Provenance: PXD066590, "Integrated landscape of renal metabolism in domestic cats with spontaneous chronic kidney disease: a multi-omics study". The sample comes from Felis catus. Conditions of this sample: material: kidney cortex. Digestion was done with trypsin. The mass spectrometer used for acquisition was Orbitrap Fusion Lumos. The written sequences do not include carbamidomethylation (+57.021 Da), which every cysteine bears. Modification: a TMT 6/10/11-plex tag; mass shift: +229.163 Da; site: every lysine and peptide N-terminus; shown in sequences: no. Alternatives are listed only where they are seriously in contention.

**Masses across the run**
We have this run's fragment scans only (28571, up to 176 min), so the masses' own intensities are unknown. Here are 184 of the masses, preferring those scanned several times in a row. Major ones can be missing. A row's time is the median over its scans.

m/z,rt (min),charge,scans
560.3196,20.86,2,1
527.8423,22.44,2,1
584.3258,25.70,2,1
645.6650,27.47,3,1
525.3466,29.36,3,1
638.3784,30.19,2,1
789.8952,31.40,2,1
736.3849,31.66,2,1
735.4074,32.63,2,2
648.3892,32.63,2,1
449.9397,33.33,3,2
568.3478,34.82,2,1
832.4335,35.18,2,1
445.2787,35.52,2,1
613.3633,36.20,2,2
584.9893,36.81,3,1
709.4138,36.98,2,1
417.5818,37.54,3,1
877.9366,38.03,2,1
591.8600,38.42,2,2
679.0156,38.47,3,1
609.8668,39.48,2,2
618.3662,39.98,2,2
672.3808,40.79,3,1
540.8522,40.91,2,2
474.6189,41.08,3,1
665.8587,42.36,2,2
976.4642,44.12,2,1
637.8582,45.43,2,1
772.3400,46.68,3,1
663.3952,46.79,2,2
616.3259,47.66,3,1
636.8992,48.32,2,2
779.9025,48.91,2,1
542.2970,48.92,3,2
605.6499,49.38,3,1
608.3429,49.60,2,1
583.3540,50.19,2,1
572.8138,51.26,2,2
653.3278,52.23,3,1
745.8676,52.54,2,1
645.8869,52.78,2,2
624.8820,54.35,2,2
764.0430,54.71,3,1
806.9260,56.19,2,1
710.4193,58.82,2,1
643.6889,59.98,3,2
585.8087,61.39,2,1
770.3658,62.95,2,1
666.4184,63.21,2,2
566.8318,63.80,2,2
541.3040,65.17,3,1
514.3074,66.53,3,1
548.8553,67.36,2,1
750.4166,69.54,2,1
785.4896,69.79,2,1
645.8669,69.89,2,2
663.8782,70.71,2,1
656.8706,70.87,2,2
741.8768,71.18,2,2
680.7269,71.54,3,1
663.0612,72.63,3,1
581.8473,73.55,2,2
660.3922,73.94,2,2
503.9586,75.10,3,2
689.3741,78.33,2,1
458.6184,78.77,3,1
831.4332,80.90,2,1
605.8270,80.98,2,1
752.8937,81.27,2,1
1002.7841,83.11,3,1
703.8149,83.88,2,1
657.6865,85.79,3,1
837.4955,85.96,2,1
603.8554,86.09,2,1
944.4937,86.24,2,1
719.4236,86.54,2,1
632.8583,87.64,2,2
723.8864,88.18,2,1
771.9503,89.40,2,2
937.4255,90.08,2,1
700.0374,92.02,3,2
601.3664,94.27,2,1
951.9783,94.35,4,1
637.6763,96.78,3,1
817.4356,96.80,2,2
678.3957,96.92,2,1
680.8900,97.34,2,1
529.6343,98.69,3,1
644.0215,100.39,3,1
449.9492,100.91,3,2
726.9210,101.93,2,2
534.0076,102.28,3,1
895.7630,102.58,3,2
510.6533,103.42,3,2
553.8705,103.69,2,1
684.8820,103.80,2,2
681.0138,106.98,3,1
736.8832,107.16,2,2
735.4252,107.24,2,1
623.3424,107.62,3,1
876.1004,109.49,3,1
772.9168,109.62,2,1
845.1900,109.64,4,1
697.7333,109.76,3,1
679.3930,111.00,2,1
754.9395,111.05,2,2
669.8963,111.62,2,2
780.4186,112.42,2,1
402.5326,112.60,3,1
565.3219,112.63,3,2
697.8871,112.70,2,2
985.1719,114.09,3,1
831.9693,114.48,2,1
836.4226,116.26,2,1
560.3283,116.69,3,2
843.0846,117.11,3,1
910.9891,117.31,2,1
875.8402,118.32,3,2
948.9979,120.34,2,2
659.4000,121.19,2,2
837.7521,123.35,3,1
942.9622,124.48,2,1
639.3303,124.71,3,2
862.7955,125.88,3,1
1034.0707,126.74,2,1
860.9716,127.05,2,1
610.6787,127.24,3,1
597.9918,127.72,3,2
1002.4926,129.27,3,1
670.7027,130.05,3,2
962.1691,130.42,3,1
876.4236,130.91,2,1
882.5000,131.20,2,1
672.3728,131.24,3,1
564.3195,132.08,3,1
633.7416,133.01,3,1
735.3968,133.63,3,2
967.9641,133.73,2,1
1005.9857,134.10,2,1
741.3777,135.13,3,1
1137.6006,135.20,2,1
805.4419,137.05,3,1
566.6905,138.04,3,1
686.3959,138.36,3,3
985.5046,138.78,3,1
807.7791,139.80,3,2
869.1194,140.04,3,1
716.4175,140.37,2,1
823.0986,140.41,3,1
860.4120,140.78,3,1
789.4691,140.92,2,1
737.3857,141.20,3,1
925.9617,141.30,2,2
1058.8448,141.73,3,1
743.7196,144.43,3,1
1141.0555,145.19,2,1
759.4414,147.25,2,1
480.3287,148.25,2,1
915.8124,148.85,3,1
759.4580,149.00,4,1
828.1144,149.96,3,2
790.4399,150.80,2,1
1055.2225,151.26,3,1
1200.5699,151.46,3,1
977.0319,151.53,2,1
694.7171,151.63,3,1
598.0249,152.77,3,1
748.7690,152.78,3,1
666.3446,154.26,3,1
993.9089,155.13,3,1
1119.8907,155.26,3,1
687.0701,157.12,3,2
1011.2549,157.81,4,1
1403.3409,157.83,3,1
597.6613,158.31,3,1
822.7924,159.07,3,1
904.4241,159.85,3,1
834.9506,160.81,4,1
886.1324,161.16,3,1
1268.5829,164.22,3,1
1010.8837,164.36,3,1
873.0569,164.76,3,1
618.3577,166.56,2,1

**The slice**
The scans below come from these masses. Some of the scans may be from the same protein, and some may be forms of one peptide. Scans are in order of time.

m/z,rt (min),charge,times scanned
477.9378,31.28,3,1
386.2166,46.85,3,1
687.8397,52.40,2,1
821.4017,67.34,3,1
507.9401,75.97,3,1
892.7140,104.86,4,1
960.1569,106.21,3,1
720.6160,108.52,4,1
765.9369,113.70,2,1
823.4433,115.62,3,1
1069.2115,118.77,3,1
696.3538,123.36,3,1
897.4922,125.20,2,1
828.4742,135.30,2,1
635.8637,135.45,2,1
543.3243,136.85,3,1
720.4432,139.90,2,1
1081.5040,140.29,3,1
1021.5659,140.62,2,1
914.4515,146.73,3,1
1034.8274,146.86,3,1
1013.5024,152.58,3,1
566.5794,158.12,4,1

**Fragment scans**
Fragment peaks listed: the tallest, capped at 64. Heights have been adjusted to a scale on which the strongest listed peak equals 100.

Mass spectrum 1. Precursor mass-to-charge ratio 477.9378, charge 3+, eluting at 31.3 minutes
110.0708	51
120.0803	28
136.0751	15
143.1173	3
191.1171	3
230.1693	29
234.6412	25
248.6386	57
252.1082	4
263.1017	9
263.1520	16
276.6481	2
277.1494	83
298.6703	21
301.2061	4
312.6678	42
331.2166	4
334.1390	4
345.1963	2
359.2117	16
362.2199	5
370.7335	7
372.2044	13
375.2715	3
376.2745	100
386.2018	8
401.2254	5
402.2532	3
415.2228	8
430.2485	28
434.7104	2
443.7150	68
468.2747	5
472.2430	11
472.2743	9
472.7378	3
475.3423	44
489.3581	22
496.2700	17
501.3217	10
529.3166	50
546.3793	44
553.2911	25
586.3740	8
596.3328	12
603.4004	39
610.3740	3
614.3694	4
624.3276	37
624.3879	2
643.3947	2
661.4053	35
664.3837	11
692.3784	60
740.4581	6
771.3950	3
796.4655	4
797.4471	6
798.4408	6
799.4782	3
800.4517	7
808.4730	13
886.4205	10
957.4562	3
ID: EHGAFDAVK, secure
From: C-1-tetrahydrofolate synthase, cytoplasmic (MTHFD1, A0ABI8A560)
Peak identities: 110.0708 H immonium; 120.0803 F immonium; 230.1693 cleaved tag; 248.6386 b2^2; 263.1017 internal FD; 277.1494 b3^2; 312.6678 b4^2; 331.2166 a1; 334.1390 internal AFD; 359.2117 b1; 376.2745 y1; 386.2018 b5^2; 434.7104 b6-18^2; 443.7150 b6^2; 468.2747 a2; 475.3423 y2; 496.2700 b2; 546.3793 y3; 553.2911 b3; 596.3328 a4; 624.3276 b4; 643.3947 y4-18; 661.4053 y4; 771.3950 b5; 808.4730 y5; 886.4205 b6; 957.4562 b7

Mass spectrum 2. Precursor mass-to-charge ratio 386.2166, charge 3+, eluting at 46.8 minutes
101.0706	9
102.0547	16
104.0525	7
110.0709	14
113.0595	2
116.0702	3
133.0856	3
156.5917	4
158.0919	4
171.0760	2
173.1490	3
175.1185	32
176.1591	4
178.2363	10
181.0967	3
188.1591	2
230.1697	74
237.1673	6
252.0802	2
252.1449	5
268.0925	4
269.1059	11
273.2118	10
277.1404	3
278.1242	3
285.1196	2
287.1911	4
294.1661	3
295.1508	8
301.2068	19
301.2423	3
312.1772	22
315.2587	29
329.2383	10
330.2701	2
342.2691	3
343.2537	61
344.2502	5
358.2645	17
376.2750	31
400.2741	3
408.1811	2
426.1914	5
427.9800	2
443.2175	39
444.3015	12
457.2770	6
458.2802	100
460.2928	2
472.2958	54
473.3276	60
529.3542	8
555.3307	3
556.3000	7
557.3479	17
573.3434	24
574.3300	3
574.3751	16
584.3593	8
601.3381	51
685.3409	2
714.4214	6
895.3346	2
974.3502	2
ID: LEEIMHR, secure
From: Vacuolar protein sorting 13 homolog A (VPS13A, A0ABI7YWS2)
Peak identities: 102.0547 E immonium; 104.0525 M immonium; 110.0709 H immonium; 156.5917 y2^2; 158.0919 y1-17; 175.1185 y1; 230.1697 cleaved tag; 269.1059 internal MH; 294.1661 y2-18; 295.1508 y2-17; 312.1772 y2; 315.2587 a1; 343.2537 b1; 426.1914 y3-17; 443.2175 y3; 444.3015 a2; 472.2958 b2; 556.3000 y4; 573.3434 a3; 601.3381 b3; 685.3409 y5; 714.4214 b4

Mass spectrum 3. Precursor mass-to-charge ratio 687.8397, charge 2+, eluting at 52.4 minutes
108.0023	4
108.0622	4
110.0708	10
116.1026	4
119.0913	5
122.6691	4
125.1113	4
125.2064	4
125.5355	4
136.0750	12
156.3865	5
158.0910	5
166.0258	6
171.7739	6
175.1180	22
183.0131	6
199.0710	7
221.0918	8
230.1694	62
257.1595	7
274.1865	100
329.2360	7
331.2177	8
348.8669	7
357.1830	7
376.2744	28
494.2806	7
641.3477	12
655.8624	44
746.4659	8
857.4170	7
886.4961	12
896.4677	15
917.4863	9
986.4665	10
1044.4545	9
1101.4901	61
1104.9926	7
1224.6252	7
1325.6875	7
ID: TYFSEEDVR, secure
From: NLR family member X1 (NLRX1, A0ABI7XRU9)
Peak identities: 136.0750 Y immonium; 158.0910 y1-17; 175.1180 y1; 230.1694 cleaved tag; 257.1595 y2-17; 274.1865 y2; 331.2177 b1; 494.2806 b2; 641.3477 b3; 857.4170 b5; 986.4665 b6; 1044.4545 y8; 1101.4901 b7

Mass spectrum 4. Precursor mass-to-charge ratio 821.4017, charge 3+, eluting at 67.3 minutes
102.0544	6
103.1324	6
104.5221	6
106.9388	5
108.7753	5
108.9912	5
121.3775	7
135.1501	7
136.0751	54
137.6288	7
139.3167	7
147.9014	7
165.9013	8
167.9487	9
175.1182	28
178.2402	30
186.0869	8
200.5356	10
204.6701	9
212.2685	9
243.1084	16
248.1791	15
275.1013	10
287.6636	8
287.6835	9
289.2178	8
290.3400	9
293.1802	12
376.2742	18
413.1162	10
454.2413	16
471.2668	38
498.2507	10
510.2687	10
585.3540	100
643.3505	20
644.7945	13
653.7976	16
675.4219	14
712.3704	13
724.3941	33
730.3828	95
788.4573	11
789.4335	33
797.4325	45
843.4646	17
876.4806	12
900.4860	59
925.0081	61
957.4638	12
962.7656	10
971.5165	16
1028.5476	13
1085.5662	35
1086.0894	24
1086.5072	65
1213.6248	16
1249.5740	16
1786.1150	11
ID: LNQPDCEYGAGGAGISATPAQR, secure
From: NLR family member X1 (NLRX1, A0ABI7XRU9)
Peak identities: 102.0544 E immonium; 136.0751 Y immonium; 175.1182 y1; 186.0869 internal GAG; 243.1084 internal NQ; 454.2413 y4-17; 471.2668 y4; 585.3540 b3; 643.3505 y6; 712.3704 y7-18; 730.3828 y7; 797.4325 b5; 843.4646 y8; 900.4860 y9; 957.4638 b6; 971.5165 y10; 1028.5476 y11; 1085.5662 y12; 1086.5072 b7; 1213.6248 y14; 1249.5740 b8

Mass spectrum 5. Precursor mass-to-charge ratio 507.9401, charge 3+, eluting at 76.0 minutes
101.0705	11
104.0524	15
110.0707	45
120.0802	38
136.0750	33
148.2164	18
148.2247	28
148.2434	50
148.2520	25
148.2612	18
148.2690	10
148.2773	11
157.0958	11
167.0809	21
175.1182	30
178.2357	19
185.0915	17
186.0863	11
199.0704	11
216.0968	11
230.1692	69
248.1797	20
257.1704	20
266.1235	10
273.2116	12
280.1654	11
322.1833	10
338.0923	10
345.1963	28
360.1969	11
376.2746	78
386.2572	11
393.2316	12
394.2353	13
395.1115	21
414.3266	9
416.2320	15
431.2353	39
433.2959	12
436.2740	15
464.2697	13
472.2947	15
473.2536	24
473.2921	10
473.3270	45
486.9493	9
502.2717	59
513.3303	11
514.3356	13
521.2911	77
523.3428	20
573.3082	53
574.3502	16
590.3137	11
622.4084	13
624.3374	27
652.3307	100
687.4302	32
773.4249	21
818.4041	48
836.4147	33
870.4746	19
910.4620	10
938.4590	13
ID: AYGMPSLAAAGQR, secure
From: Adenosine deaminase (ADA, A0ABI7YI20)
Peak identities: 101.0705 Q immonium; 104.0524 M immonium; 136.0750 Y immonium; 175.1182 y1; 230.1692 cleaved tag; 273.2116 a1; 360.1969 y3; 431.2353 y4; 436.2740 a2; 464.2697 b2; 502.2717 y5; 521.2911 b3; 573.3082 y6; 624.3374 a4; 652.3307 b4; 773.4249 y8; 818.4041 b6-18; 836.4147 b6; 870.4746 y9

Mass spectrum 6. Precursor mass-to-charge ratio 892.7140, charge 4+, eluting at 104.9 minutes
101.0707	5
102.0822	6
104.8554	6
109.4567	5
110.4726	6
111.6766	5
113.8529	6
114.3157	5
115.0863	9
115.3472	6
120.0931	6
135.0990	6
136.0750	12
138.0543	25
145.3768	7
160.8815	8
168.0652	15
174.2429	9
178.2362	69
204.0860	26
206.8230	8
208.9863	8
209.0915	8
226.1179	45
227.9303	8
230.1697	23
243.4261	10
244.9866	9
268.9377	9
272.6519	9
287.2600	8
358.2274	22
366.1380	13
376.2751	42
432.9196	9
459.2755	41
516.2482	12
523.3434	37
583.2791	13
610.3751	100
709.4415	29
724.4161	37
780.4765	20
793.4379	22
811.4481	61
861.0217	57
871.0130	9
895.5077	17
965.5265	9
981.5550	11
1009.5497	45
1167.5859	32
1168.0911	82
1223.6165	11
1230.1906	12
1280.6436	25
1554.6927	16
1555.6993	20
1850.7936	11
ID: QTPPASPTPQPAEERPPSSPVYEDAVSFK, probable
From: SH3 domain-containing protein (CTTN, A0ABI8AHD7)
Peak identities: 101.0707 Q immonium; 136.0750 Y immonium; 226.1179 internal PQ; 230.1697 cleaved tag; 358.2274 b1; 376.2751 y1; 459.2755 b2; 523.3434 y2; 583.2791 internal PAEER; 610.3751 y3; 709.4415 y4; 724.4161 b5; 780.4765 y5; 793.4379 b6-18; 811.4481 b6; 895.5077 y6; 981.5550 a8; 1009.5497 b8; 1167.5859 y19^2; 1168.0911 y19^2 iso1

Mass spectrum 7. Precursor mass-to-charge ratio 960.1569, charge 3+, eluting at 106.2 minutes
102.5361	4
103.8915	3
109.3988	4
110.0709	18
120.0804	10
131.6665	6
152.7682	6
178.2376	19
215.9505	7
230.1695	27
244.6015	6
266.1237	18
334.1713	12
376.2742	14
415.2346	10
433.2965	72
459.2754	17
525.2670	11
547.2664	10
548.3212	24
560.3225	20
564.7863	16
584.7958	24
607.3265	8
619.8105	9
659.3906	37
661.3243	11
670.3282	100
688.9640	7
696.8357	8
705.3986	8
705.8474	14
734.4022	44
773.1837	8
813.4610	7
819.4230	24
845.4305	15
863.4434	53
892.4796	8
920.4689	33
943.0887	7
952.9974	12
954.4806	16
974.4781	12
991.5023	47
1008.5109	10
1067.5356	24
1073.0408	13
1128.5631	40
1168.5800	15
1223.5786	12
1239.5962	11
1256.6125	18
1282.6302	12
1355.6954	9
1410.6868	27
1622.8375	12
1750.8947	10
ID: TQTVCTFTNGALVQHQEWDGK, secure
From: Fatty acid binding protein 5 (A0ABI7W789)
Peak identities: 110.0709 H immonium; 120.0804 F immonium; 230.1695 cleaved tag; 266.1237 internal QH; 376.2742 y1; 433.2965 y2; 459.2754 b2; 548.3212 y3; 560.3225 b3; 564.7863 y7^2; 619.8105 y8-18^2; 659.3906 b4; 734.4022 y4; 819.4230 b5; 845.4305 y5-18; 863.4434 y5; 892.4796 a6; 920.4689 b6; 954.4806 parent-17^3; 974.4781 y6-17; 991.5023 y6; 1008.5109 b16^2; 1067.5356 b7; 1073.0408 b17^2; 1128.5631 y7; 1168.5800 b8; 1223.5786 b19^2; 1239.5962 y8-17; 1256.6125 y8; 1282.6302 b9; 1355.6954 y9; 1410.6868 b11; 1622.8375 b13; 1750.8947 b14

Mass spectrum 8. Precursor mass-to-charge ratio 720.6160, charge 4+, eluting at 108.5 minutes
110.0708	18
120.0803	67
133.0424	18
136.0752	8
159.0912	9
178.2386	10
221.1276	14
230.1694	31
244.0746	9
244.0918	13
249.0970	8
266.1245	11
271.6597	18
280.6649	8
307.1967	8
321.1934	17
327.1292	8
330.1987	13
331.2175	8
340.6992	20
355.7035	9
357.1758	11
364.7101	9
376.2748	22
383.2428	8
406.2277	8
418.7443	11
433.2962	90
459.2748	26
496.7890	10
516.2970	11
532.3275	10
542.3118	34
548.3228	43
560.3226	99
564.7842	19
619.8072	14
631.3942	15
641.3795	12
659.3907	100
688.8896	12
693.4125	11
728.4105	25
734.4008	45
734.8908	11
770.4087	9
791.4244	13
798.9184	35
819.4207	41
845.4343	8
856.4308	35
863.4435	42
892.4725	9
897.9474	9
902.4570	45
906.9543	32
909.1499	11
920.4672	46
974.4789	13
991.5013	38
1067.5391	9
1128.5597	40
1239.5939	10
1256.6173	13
Relative to scan 7, this peptide measures about 0.99 Da heavier. The peaks in common include scan 7's y2, y3, y4, y5, y6, y7, y7^2 and y8.
ID: TQTVCTFTN[+0.9840]GALVQHQEWDGK, probable
From: Fatty acid binding protein 5 (A0ABI7W789)
Peak identities: 110.0708 H immonium; 120.0803 F immonium; 133.0424 C(cam) immonium; 159.0912 W immonium; 230.1694 cleaved tag; 244.0918 internal N[+0.9840]GA; 266.1245 internal QH; 331.2175 b1; 357.1758 internal N[+0.9840]GAL; 376.2748 y1; 433.2962 y2; 459.2748 b2; 532.3275 a3; 542.3118 b3-18; 548.3228 y3; 560.3226 b3; 564.7842 y7^2; 619.8072 y8-18^2; 631.3942 a4; 641.3795 b4-18; 659.3907 b4; 734.4008 y4; 734.8908 y10^2; 770.4087 y11^2; 791.4244 a5; 798.9184 y12^2; 819.4207 b5; 845.4343 y5-18; 856.4308 y13^2; 863.4435 y5; 892.4725 a6; 897.9474 y14-18^2; 902.4570 b6-18; 906.9543 y14^2; 920.4672 b6; 974.4789 y6-17; 991.5013 y6; 1067.5391 b7; 1128.5597 y7; 1239.5939 y8-17; 1256.6173 y8

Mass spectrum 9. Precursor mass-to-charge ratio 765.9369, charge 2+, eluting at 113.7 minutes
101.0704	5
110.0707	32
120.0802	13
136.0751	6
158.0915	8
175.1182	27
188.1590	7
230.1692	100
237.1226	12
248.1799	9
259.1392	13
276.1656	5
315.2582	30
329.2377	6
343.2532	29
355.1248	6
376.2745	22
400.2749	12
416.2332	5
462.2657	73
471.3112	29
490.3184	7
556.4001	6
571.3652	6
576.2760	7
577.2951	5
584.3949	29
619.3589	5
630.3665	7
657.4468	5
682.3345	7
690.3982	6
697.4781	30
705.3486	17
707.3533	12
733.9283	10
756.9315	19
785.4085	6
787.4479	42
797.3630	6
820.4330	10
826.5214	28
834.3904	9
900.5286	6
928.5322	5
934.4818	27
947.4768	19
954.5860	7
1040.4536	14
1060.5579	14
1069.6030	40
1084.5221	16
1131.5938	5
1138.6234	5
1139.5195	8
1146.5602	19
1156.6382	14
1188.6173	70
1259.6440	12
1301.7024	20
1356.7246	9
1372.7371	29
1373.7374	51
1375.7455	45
ID: IGALLEQDSVTR, secure
From: ADP-ribosylhydrolase ARH3 (ADPRS, A0ABI7ZRU0)
Peak identities: 101.0704 Q immonium; 158.0915 y1-17; 175.1182 y1; 230.1692 cleaved tag; 259.1392 y2-17; 276.1656 y2; 315.2582 a1; 343.2532 b1; 400.2749 b2; 462.2657 y4; 471.3112 b3; 556.4001 a4; 577.2951 y5; 584.3949 b4; 697.4781 b5; 705.3486 y6; 756.9315 parent-18^2; 826.5214 b6; 834.3904 y7; 947.4768 y8; 954.5860 b7; 1060.5579 y9; 1069.6030 b8; 1131.5938 y10; 1138.6234 b9-18; 1156.6382 b9; 1188.6173 y11

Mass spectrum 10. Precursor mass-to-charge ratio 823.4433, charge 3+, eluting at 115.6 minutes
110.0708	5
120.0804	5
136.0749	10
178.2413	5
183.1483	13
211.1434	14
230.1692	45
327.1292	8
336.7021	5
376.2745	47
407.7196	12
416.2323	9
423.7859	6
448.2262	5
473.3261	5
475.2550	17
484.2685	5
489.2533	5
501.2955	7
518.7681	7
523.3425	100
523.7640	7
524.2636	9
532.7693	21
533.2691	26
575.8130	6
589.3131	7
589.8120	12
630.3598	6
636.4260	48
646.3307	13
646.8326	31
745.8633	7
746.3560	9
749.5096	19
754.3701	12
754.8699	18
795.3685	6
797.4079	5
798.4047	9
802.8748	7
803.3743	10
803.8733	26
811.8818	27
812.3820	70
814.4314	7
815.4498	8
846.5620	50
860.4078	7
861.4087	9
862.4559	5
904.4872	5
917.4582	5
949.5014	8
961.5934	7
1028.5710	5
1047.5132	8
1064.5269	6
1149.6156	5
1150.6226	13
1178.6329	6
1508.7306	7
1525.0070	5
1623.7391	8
ID: RDQANYSLNTDDPLIFK, secure
From: Adenosine deaminase (ADA, A0ABI7YI20)
Peak identities: 120.0804 F immonium; 136.0749 Y immonium; 183.1483 internal PL-28; 211.1434 internal PL; 230.1692 cleaved tag; 376.2745 y1; 407.7196 b5^2; 423.7859 y5^2; 484.2685 b2-17; 489.2533 b6^2; 501.2955 b2; 523.3425 y2; 523.7640 b7-18^2; 524.2636 b7-18^2 iso1; 532.7693 b7^2; 533.2691 b7^2 iso1; 589.3131 b8^2; 636.4260 y3; 646.3307 b9^2; 745.8633 b11-17^2; 749.5096 y4; 754.3701 b11^2; 754.8699 b11^2 iso1; 797.4079 b5-17; 802.8748 b12-18^2; 803.3743 b12-17^2; 811.8818 b12^2; 814.4314 b5; 846.5620 y5; 860.4078 b13^2; 961.5934 y6; 1047.5132 b7-17; 1064.5269 b7

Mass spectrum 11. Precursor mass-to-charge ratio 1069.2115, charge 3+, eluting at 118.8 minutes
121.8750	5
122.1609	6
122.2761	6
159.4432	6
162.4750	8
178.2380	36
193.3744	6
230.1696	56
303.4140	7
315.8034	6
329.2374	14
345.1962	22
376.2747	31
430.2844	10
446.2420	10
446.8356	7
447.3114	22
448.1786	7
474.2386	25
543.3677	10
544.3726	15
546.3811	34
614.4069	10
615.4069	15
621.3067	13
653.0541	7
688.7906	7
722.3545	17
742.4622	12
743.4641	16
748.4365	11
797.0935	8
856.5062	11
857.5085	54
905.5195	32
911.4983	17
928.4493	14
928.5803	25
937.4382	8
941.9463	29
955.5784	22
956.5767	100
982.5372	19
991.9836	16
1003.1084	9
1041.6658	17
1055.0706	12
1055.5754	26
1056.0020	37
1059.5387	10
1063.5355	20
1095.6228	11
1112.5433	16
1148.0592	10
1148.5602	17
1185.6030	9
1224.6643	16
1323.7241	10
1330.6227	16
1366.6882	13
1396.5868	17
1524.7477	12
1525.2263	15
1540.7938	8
ID: DEFTNTCPSDKEVEIAYSDVAK, secure
From: Chloride intracellular channel protein (CLIC4, A0ABI8AD37)
Peak identities: 230.1696 cleaved tag; 345.1962 b1; 376.2747 y1; 430.2844 y2-17; 446.2420 a2; 447.3114 y2; 474.2386 b2; 546.3811 y3; 621.3067 b3; 722.3545 b4; 748.4365 y5; 905.5195 y12^2; 911.4983 y6; 937.4382 b6; 941.9463 b12^2; 982.5372 y7; 1055.0706 y15^2; 1055.5754 y15^2 iso1; 1056.0020 b14^2; 1063.5355 parent-17^3; 1095.6228 y8; 1112.5433 b15^2; 1148.0592 b16^2; 1148.5602 b16^2 iso1; 1185.6030 y17^2; 1224.6643 y9; 1323.7241 y10; 1330.6227 b19^2; 1366.6882 y20^2; 1396.5868 b10

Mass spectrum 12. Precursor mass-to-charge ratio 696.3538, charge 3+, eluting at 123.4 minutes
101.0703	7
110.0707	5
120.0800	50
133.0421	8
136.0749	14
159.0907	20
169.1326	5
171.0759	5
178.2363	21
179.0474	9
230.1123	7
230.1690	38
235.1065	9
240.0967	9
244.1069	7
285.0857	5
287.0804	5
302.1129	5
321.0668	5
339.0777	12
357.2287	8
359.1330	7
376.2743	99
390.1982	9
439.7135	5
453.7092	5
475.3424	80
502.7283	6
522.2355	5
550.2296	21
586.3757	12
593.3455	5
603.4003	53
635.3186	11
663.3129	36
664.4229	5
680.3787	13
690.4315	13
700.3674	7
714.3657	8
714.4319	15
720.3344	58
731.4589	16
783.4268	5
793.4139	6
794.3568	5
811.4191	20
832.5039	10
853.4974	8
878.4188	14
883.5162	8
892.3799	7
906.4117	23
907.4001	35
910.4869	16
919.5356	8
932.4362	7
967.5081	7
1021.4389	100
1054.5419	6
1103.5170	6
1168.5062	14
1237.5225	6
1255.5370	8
ID: CCLGWDFSTQQVK, secure
From: Xylulose kinase (XYLB, A0ABI7WP69)
Peak identities: 101.0703 Q immonium; 120.0800 F immonium; 133.0421 C(cam) immonium; 159.0907 W immonium; 230.1123 internal TQ; 230.1690 cleaved tag; 235.1065 internal FS; 244.1069 internal GW; 302.1129 internal WD; 359.1330 internal GWD; 376.2743 y1; 390.1982 b1; 475.3424 y2; 522.2355 a2; 550.2296 b2; 586.3757 y3-17; 603.4003 y3; 635.3186 a3; 663.3129 b3; 714.4319 y4-17; 720.3344 b4; 731.4589 y4; 832.5039 y5; 878.4188 a5; 906.4117 b5; 919.5356 y6; 1021.4389 b6; 1168.5062 b7; 1237.5225 b8-18; 1255.5370 b8

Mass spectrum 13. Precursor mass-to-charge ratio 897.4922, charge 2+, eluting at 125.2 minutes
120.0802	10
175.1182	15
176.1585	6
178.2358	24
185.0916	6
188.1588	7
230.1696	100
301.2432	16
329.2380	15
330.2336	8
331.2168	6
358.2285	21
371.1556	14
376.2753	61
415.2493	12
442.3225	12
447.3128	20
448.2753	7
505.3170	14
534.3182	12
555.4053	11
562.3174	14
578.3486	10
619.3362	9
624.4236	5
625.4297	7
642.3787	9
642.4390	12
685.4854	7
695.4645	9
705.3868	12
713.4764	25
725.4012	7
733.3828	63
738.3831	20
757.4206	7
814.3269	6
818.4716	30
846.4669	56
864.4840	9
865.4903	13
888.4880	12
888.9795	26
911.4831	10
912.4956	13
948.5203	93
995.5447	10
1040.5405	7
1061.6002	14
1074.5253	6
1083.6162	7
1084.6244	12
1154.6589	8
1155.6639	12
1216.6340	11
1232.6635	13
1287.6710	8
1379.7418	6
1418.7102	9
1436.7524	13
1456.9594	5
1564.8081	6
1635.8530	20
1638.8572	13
ID: QGFGNLPICMAK, secure
From: C-1-tetrahydrofolate synthase, cytoplasmic (MTHFD1, A0ABI8A560)
Peak identities: 120.0802 F immonium; 230.1696 cleaved tag; 330.2336 a1; 358.2285 b1; 376.2753 y1; 415.2493 b2; 447.3128 y2; 534.3182 a3; 562.3174 b3; 578.3486 y3; 619.3362 b4; 705.3868 a5; 733.3828 b5; 738.3831 y4; 818.4716 a6; 846.4669 b6; 888.4880 parent-18^2; 888.9795 parent-17^2; 948.5203 y6; 1061.6002 y7; 1216.6340 b9; 1232.6635 y9; 1379.7418 y10; 1418.7102 b11; 1436.7524 y11

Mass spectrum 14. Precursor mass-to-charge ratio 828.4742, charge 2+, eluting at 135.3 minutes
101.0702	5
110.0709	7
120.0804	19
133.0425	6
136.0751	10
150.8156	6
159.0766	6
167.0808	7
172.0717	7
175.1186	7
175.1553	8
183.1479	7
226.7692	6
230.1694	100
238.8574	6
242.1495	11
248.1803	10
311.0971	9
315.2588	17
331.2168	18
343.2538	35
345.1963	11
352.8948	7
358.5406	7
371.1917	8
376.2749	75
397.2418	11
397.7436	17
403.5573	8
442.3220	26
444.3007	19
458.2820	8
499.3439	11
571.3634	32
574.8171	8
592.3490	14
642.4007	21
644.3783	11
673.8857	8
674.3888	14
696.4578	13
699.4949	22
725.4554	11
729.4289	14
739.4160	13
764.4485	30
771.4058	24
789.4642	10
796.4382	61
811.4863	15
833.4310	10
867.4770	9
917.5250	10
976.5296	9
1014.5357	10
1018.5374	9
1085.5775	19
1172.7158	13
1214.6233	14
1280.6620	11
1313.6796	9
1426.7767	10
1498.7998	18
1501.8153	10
ID: LVQ[+0.9840]AFQFTDK, secure
From: Peroxiredoxin-1 (PRDX1, A0ABI8A017)
Peak identities: 101.0702 Q immonium; 120.0804 F immonium; 230.1694 cleaved tag; 315.2588 a1; 343.2538 b1; 376.2749 y1; 442.3220 b2; 571.3634 b3; 592.3490 y3; 642.4007 b4; 739.4160 y4; 789.4642 b5; 867.4770 y5; 917.5250 b6; 1014.5357 y6; 1085.5775 y7; 1214.6233 y8; 1280.6620 b9; 1313.6796 y9

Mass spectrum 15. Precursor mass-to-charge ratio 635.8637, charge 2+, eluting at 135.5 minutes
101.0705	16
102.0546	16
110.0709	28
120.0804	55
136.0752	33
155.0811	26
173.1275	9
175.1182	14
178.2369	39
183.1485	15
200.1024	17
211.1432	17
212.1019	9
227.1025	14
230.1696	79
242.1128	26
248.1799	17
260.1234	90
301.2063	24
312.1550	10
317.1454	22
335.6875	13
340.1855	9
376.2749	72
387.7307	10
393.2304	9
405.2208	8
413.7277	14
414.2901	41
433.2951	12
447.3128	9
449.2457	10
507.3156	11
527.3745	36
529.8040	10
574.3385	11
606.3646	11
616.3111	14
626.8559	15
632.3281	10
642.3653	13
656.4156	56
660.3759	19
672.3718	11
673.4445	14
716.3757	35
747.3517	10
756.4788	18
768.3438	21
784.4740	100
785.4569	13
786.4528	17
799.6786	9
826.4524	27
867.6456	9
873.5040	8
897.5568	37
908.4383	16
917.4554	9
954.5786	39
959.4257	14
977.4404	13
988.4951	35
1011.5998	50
ID: ALLEQLGGPGS, secure
From: NLR family member X1 (NLRX1, A0ABI7XRU9)
Peak identities: 101.0705 Q immonium; 102.0546 E immonium; 212.1019 internal GGP; 230.1696 cleaved tag; 242.1128 y3-18; 260.1234 y3; 301.2063 b1; 317.1454 y4; 414.2901 b2; 527.3745 b3; 626.8559 parent-18^2; 656.4156 b4; 756.4788 a5; 784.4740 b5; 897.5568 b6; 954.5786 b7; 1011.5998 b8

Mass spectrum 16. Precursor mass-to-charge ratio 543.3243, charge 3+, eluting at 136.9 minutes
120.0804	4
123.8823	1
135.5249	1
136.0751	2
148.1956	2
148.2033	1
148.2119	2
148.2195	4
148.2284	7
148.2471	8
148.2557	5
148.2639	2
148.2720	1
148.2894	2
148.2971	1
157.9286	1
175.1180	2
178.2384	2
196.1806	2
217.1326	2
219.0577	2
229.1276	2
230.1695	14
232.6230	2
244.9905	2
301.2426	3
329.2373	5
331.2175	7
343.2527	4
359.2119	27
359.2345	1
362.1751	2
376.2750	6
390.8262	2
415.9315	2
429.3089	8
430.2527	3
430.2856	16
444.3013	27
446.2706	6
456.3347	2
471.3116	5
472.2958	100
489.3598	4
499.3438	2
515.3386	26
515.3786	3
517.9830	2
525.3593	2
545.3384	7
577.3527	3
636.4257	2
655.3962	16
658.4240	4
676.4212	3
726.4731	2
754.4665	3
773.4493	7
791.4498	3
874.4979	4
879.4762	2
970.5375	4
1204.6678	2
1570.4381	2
ID: LTPNVTDIVSIAR, secure
From: Dihydropyrimidine dehydrogenase [NADP(+)] (DPYD, A0ABI7YEE6)
Peak identities: 175.1180 y1; 229.1276 y2-17; 230.1695 cleaved tag; 343.2527 b1; 359.2345 y3; 444.3013 b2; 446.2706 y4; 545.3384 y5; 655.3962 b4; 658.4240 y6; 726.4731 a5; 754.4665 b5; 773.4493 y7; 874.4979 y8; 970.5375 b7

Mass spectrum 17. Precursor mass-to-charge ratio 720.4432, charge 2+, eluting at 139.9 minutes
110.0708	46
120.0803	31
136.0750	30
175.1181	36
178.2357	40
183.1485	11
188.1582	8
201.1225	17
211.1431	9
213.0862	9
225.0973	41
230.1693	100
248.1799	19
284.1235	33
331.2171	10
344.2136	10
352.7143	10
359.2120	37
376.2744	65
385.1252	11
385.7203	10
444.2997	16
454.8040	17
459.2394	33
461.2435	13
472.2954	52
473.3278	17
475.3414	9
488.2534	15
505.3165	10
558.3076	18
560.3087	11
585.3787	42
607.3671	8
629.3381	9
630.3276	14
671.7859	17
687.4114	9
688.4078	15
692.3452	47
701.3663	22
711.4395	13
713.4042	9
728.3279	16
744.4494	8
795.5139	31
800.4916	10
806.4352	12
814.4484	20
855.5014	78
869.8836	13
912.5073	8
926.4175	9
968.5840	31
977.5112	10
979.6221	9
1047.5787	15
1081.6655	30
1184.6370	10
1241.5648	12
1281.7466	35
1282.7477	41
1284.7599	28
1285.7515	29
ID: EILPLLAAAGSR, secure
From: NLR family member X1 (NLRX1, A0ABI7XRU9)
Peak identities: 175.1181 y1; 230.1693 cleaved tag; 331.2171 a1; 359.2120 b1; 444.2997 a2; 461.2435 y5; 472.2954 b2; 585.3787 b3; 711.4395 parent-18^2; 795.5139 b5; 855.5014 y9; 968.5840 y10; 1081.6655 y11

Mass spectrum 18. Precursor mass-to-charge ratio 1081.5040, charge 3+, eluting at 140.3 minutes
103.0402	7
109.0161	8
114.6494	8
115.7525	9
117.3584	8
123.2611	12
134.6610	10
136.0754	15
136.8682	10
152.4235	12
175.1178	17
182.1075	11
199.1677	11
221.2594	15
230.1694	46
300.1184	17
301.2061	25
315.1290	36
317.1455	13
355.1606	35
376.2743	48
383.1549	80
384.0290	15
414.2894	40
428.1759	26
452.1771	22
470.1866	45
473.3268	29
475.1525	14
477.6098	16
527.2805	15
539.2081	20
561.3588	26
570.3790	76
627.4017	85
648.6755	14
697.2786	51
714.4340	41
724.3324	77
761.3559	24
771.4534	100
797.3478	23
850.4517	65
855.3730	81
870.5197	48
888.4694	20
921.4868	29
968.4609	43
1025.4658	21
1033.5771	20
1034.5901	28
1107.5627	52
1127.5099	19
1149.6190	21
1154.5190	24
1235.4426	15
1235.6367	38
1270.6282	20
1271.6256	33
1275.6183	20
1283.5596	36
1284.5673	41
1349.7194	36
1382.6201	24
ID: SYEDMIGEEVPSDQYYWAPLAQHER, secure
From: Catenin delta 1 (CTNND1, A0ABI8A0H2)
Peak identities: 136.0754 Y immonium; 175.1178 y1; 230.1694 cleaved tag; 300.1184 internal PSD; 428.1759 internal PSDQ; 724.3324 b4; 850.4517 y7; 855.3730 b5; 921.4868 y8; 968.4609 b6; 1025.4658 b7; 1107.5627 y9; 1154.5190 b8; 1270.6282 y10; 1283.5596 b9; 1284.5673 b9 iso1; 1382.6201 b10

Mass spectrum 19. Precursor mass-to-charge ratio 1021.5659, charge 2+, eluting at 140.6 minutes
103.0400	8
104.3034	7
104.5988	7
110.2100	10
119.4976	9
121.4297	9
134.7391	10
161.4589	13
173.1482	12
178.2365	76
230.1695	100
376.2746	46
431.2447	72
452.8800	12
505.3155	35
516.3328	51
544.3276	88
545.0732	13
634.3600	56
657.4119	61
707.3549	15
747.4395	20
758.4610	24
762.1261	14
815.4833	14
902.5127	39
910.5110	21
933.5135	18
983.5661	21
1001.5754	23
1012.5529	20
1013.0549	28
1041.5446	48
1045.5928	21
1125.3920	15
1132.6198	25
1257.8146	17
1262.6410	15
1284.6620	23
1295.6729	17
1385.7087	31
ID: SNLITGSVMYIEEK, secure
From: Prenylcysteine oxidase 1 (PCYOX1, A0ABI7X930)
Peak identities: 230.1695 cleaved tag; 376.2746 y1; 431.2447 b2; 505.3155 y2; 516.3328 a3; 544.3276 b3; 634.3600 y3; 657.4119 b4; 747.4395 y4; 758.4610 b5; 815.4833 b6; 902.5127 b7; 910.5110 y5; 983.5661 b8-18; 1001.5754 b8; 1012.5529 parent-18^2; 1013.0549 parent-17^2; 1041.5446 y6; 1132.6198 b9; 1284.6620 y9; 1295.6729 b10; 1385.7087 y10

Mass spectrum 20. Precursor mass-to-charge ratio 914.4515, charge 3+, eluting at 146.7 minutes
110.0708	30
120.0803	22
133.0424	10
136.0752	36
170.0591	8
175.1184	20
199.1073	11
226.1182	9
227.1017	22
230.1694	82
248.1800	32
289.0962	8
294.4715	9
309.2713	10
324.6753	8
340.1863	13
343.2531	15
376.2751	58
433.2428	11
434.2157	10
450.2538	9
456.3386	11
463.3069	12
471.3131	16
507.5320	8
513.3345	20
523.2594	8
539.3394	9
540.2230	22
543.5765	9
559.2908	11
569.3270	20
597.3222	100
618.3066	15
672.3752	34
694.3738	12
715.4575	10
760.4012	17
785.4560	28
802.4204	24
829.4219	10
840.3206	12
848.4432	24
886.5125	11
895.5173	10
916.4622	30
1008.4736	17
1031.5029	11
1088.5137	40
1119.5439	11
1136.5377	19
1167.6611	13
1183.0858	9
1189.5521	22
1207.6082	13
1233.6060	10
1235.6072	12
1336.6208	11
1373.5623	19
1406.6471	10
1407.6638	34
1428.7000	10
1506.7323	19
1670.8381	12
ID: YGFPPGCQVVAFTGDNPASLAGMR, secure
From: Xylulose kinase (XYLB, A0ABI7WP69)
Peak identities: 120.0803 F immonium; 133.0424 C(cam) immonium; 136.0752 Y immonium; 175.1184 y1; 230.1694 cleaved tag; 289.0962 internal CQ; 434.2157 y4; 450.2538 b2; 540.2230 internal PPGCQ; 569.3270 a3; 597.3222 b3; 694.3738 b4; 802.4204 y8; 848.4432 b6; 916.4622 y9; 1008.4736 b7; 1031.5029 y10; 1088.5137 y11; 1136.5377 b8; 1189.5521 y12; 1207.6082 a9; 1235.6072 b9; 1336.6208 y13; 1407.6638 y14; 1506.7323 y15

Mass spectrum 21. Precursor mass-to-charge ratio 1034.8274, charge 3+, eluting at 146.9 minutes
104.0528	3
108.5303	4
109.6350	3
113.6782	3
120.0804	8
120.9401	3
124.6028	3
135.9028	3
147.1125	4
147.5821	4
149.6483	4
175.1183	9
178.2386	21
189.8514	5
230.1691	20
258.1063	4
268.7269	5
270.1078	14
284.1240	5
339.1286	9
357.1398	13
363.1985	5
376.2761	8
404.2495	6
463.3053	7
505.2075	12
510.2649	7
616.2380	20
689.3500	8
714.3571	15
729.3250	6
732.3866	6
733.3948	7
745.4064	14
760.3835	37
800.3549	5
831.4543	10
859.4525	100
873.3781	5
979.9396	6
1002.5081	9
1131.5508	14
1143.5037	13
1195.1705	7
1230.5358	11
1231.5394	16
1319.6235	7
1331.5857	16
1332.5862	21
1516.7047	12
ID: MGPSSAVPGDSMQLAITSGNEEGFFSTR, probable
From: Fibulin-1 (FBLN1, A0ABI7Y0T1)
Peak identities: 104.0528 M immonium; 120.0804 F immonium; 175.1183 y1; 230.1691 cleaved tag; 270.1078 internal PGD; 357.1398 internal PGDS; 363.1985 y3; 510.2649 y4; 616.2380 internal PGDSMQ; 689.3500 b5; 714.3571 y6; 732.3866 a6; 760.3835 b6; 831.4543 a7; 859.4525 b7; 1143.5037 y10; 1230.5358 y11; 1231.5394 y11 iso1; 1331.5857 y12; 1332.5862 y12 iso1

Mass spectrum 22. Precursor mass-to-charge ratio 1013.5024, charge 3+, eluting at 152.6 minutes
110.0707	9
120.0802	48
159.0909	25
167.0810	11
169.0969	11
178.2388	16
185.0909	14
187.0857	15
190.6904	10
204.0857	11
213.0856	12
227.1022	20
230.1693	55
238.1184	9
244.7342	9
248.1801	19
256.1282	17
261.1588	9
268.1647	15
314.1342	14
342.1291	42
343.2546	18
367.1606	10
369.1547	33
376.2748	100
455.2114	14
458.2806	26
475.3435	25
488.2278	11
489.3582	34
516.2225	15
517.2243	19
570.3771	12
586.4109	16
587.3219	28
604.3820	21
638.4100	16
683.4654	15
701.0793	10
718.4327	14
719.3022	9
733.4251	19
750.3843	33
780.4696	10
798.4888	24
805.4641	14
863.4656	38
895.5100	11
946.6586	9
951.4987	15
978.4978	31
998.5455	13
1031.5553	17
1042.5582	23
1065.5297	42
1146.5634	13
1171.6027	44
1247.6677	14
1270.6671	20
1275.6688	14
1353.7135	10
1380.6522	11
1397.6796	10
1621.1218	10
ID: LDEYLN[+0.9840]SPLPDEIDENSMEDIK, probable
From: Chloride intracellular channel protein (CLIC4, A0ABI8AD37)
Peak identities: 230.1693 cleaved tag; 342.1291 internal PDE; 343.2546 b1; 376.2748 y1; 455.2114 internal LPDE; 458.2806 b2; 489.3582 y2; 587.3219 b3; 604.3820 y3; 733.4251 y4; 750.3843 b4; 863.4656 b5; 951.4987 y6; 978.4978 b6; 1065.5297 b7; 1247.6677 a9; 1275.6688 b9

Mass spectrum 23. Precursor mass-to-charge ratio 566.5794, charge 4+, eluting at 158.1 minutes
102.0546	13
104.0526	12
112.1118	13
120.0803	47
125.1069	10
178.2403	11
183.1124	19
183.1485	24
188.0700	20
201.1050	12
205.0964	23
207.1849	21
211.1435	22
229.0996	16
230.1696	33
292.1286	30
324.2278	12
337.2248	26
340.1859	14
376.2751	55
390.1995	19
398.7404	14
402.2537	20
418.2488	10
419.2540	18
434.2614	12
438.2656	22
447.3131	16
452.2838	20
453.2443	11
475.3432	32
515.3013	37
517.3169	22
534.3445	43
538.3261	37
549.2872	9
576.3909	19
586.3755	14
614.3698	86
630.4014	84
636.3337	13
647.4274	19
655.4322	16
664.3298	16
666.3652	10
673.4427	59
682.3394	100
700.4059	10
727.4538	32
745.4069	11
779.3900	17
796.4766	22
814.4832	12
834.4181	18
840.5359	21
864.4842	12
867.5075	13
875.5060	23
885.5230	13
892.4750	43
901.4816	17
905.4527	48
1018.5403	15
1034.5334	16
ID: ADVVISAFGSVLSDPTVK, secure
From: Dihydropyrimidine dehydrogenase [NADP(+)] (DPYD, A0ABI7YEE6)
Peak identities: 120.0803 F immonium; 230.1696 cleaved tag; 292.1286 internal FGS; 337.2248 y4^2; 376.2751 y1; 475.3432 y2; 515.3013 b3; 576.3909 y3; 586.3755 a4; 614.3698 b4; 655.4322 y4-18; 673.4427 y4; 727.4538 b5; 796.4766 b6-18; 814.4832 b6; 867.5075 b7-18; 875.5060 y6; 885.5230 b7

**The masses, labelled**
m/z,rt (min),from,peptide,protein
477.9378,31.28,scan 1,EHGAFDAVK,MTHFD1
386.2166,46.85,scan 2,LEEIMHR,VPS13A
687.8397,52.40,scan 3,TYFSEEDVR,NLRX1
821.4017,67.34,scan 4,LNQPDCEYGAGGAGISATPAQR,NLRX1
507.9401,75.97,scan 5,AYGMPSLAAAGQR,ADA
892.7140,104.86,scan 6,QTPPASPTPQPAEERPPSSPVYEDAVSFK,CTTN
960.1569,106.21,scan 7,TQTVCTFTNGALVQHQEWDGK,Fatty acid binding protein 5 (A0ABI7W789)
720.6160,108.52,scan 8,TQTVCTFTN[+0.9840]GALVQHQEWDGK,Fatty acid binding protein 5 (A0ABI7W789)
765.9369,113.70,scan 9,IGALLEQDSVTR,ADPRS
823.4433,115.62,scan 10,RDQANYSLNTDDPLIFK,ADA
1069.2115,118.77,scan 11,DEFTNTCPSDKEVEIAYSDVAK,CLIC4
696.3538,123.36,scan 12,CCLGWDFSTQQVK,XYLB
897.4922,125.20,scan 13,QGFGNLPICMAK,MTHFD1
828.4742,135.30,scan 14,LVQ[+0.9840]AFQFTDK,PRDX1
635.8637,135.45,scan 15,ALLEQLGGPGS,NLRX1
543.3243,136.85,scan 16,LTPNVTDIVSIAR,DPYD
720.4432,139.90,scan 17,EILPLLAAAGSR,NLRX1
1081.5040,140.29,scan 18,SYEDMIGEEVPSDQYYWAPLAQHER,CTNND1
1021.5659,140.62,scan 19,SNLITGSVMYIEEK,PCYOX1
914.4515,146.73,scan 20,YGFPPGCQVVAFTGDNPASLAGMR,XYLB
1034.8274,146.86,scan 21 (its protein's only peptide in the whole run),MGPSSAVPGDSMQLAITSGNEEGFFSTR,FBLN1 (rests on one peptide)
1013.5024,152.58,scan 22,LDEYLN[+0.9840]SPLPDEIDENSMEDIK,CLIC4
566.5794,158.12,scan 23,ADVVISAFGSVLSDPTVK,DPYD

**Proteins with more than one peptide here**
- Scans 1 and 13: 2 peptides of C-1-tetrahydrofolate synthase, cytoplasmic (MTHFD1, A0ABI8A560). These scans cover residues 776-784 and 855-866 of its 935 residues.
- Scans 3, 4, 15 and 17: 4 peptides of NLR family member X1 (NLRX1, A0ABI7XRU9). These scans cover residues 406-417, 507-528, 623-631 and 1146-1156 of its 1156 residues.
- Scans 5 and 10: 2 peptides of Adenosine deaminase (ADA, A0ABI7YI20). These scans cover residues 285-301 and 350-362 of its 363 residues.
- Scans 11 and 22: 2 peptides of Chloride intracellular channel protein (CLIC4, A0ABI8AD37). These scans cover residues 151-172 and 228-249 of its 253 residues.
- Scans 12 and 20: 2 peptides of Xylulose kinase (XYLB, A0ABI7WP69). These scans cover residues 9-21 and 266-289 of its 553 residues.
- Scans 16 and 23: 2 peptides of Dihydropyrimidine dehydrogenase [NADP(+)] (DPYD, A0ABI7YEE6). These scans cover residues 431-448 and 710-722 of its 1045 residues.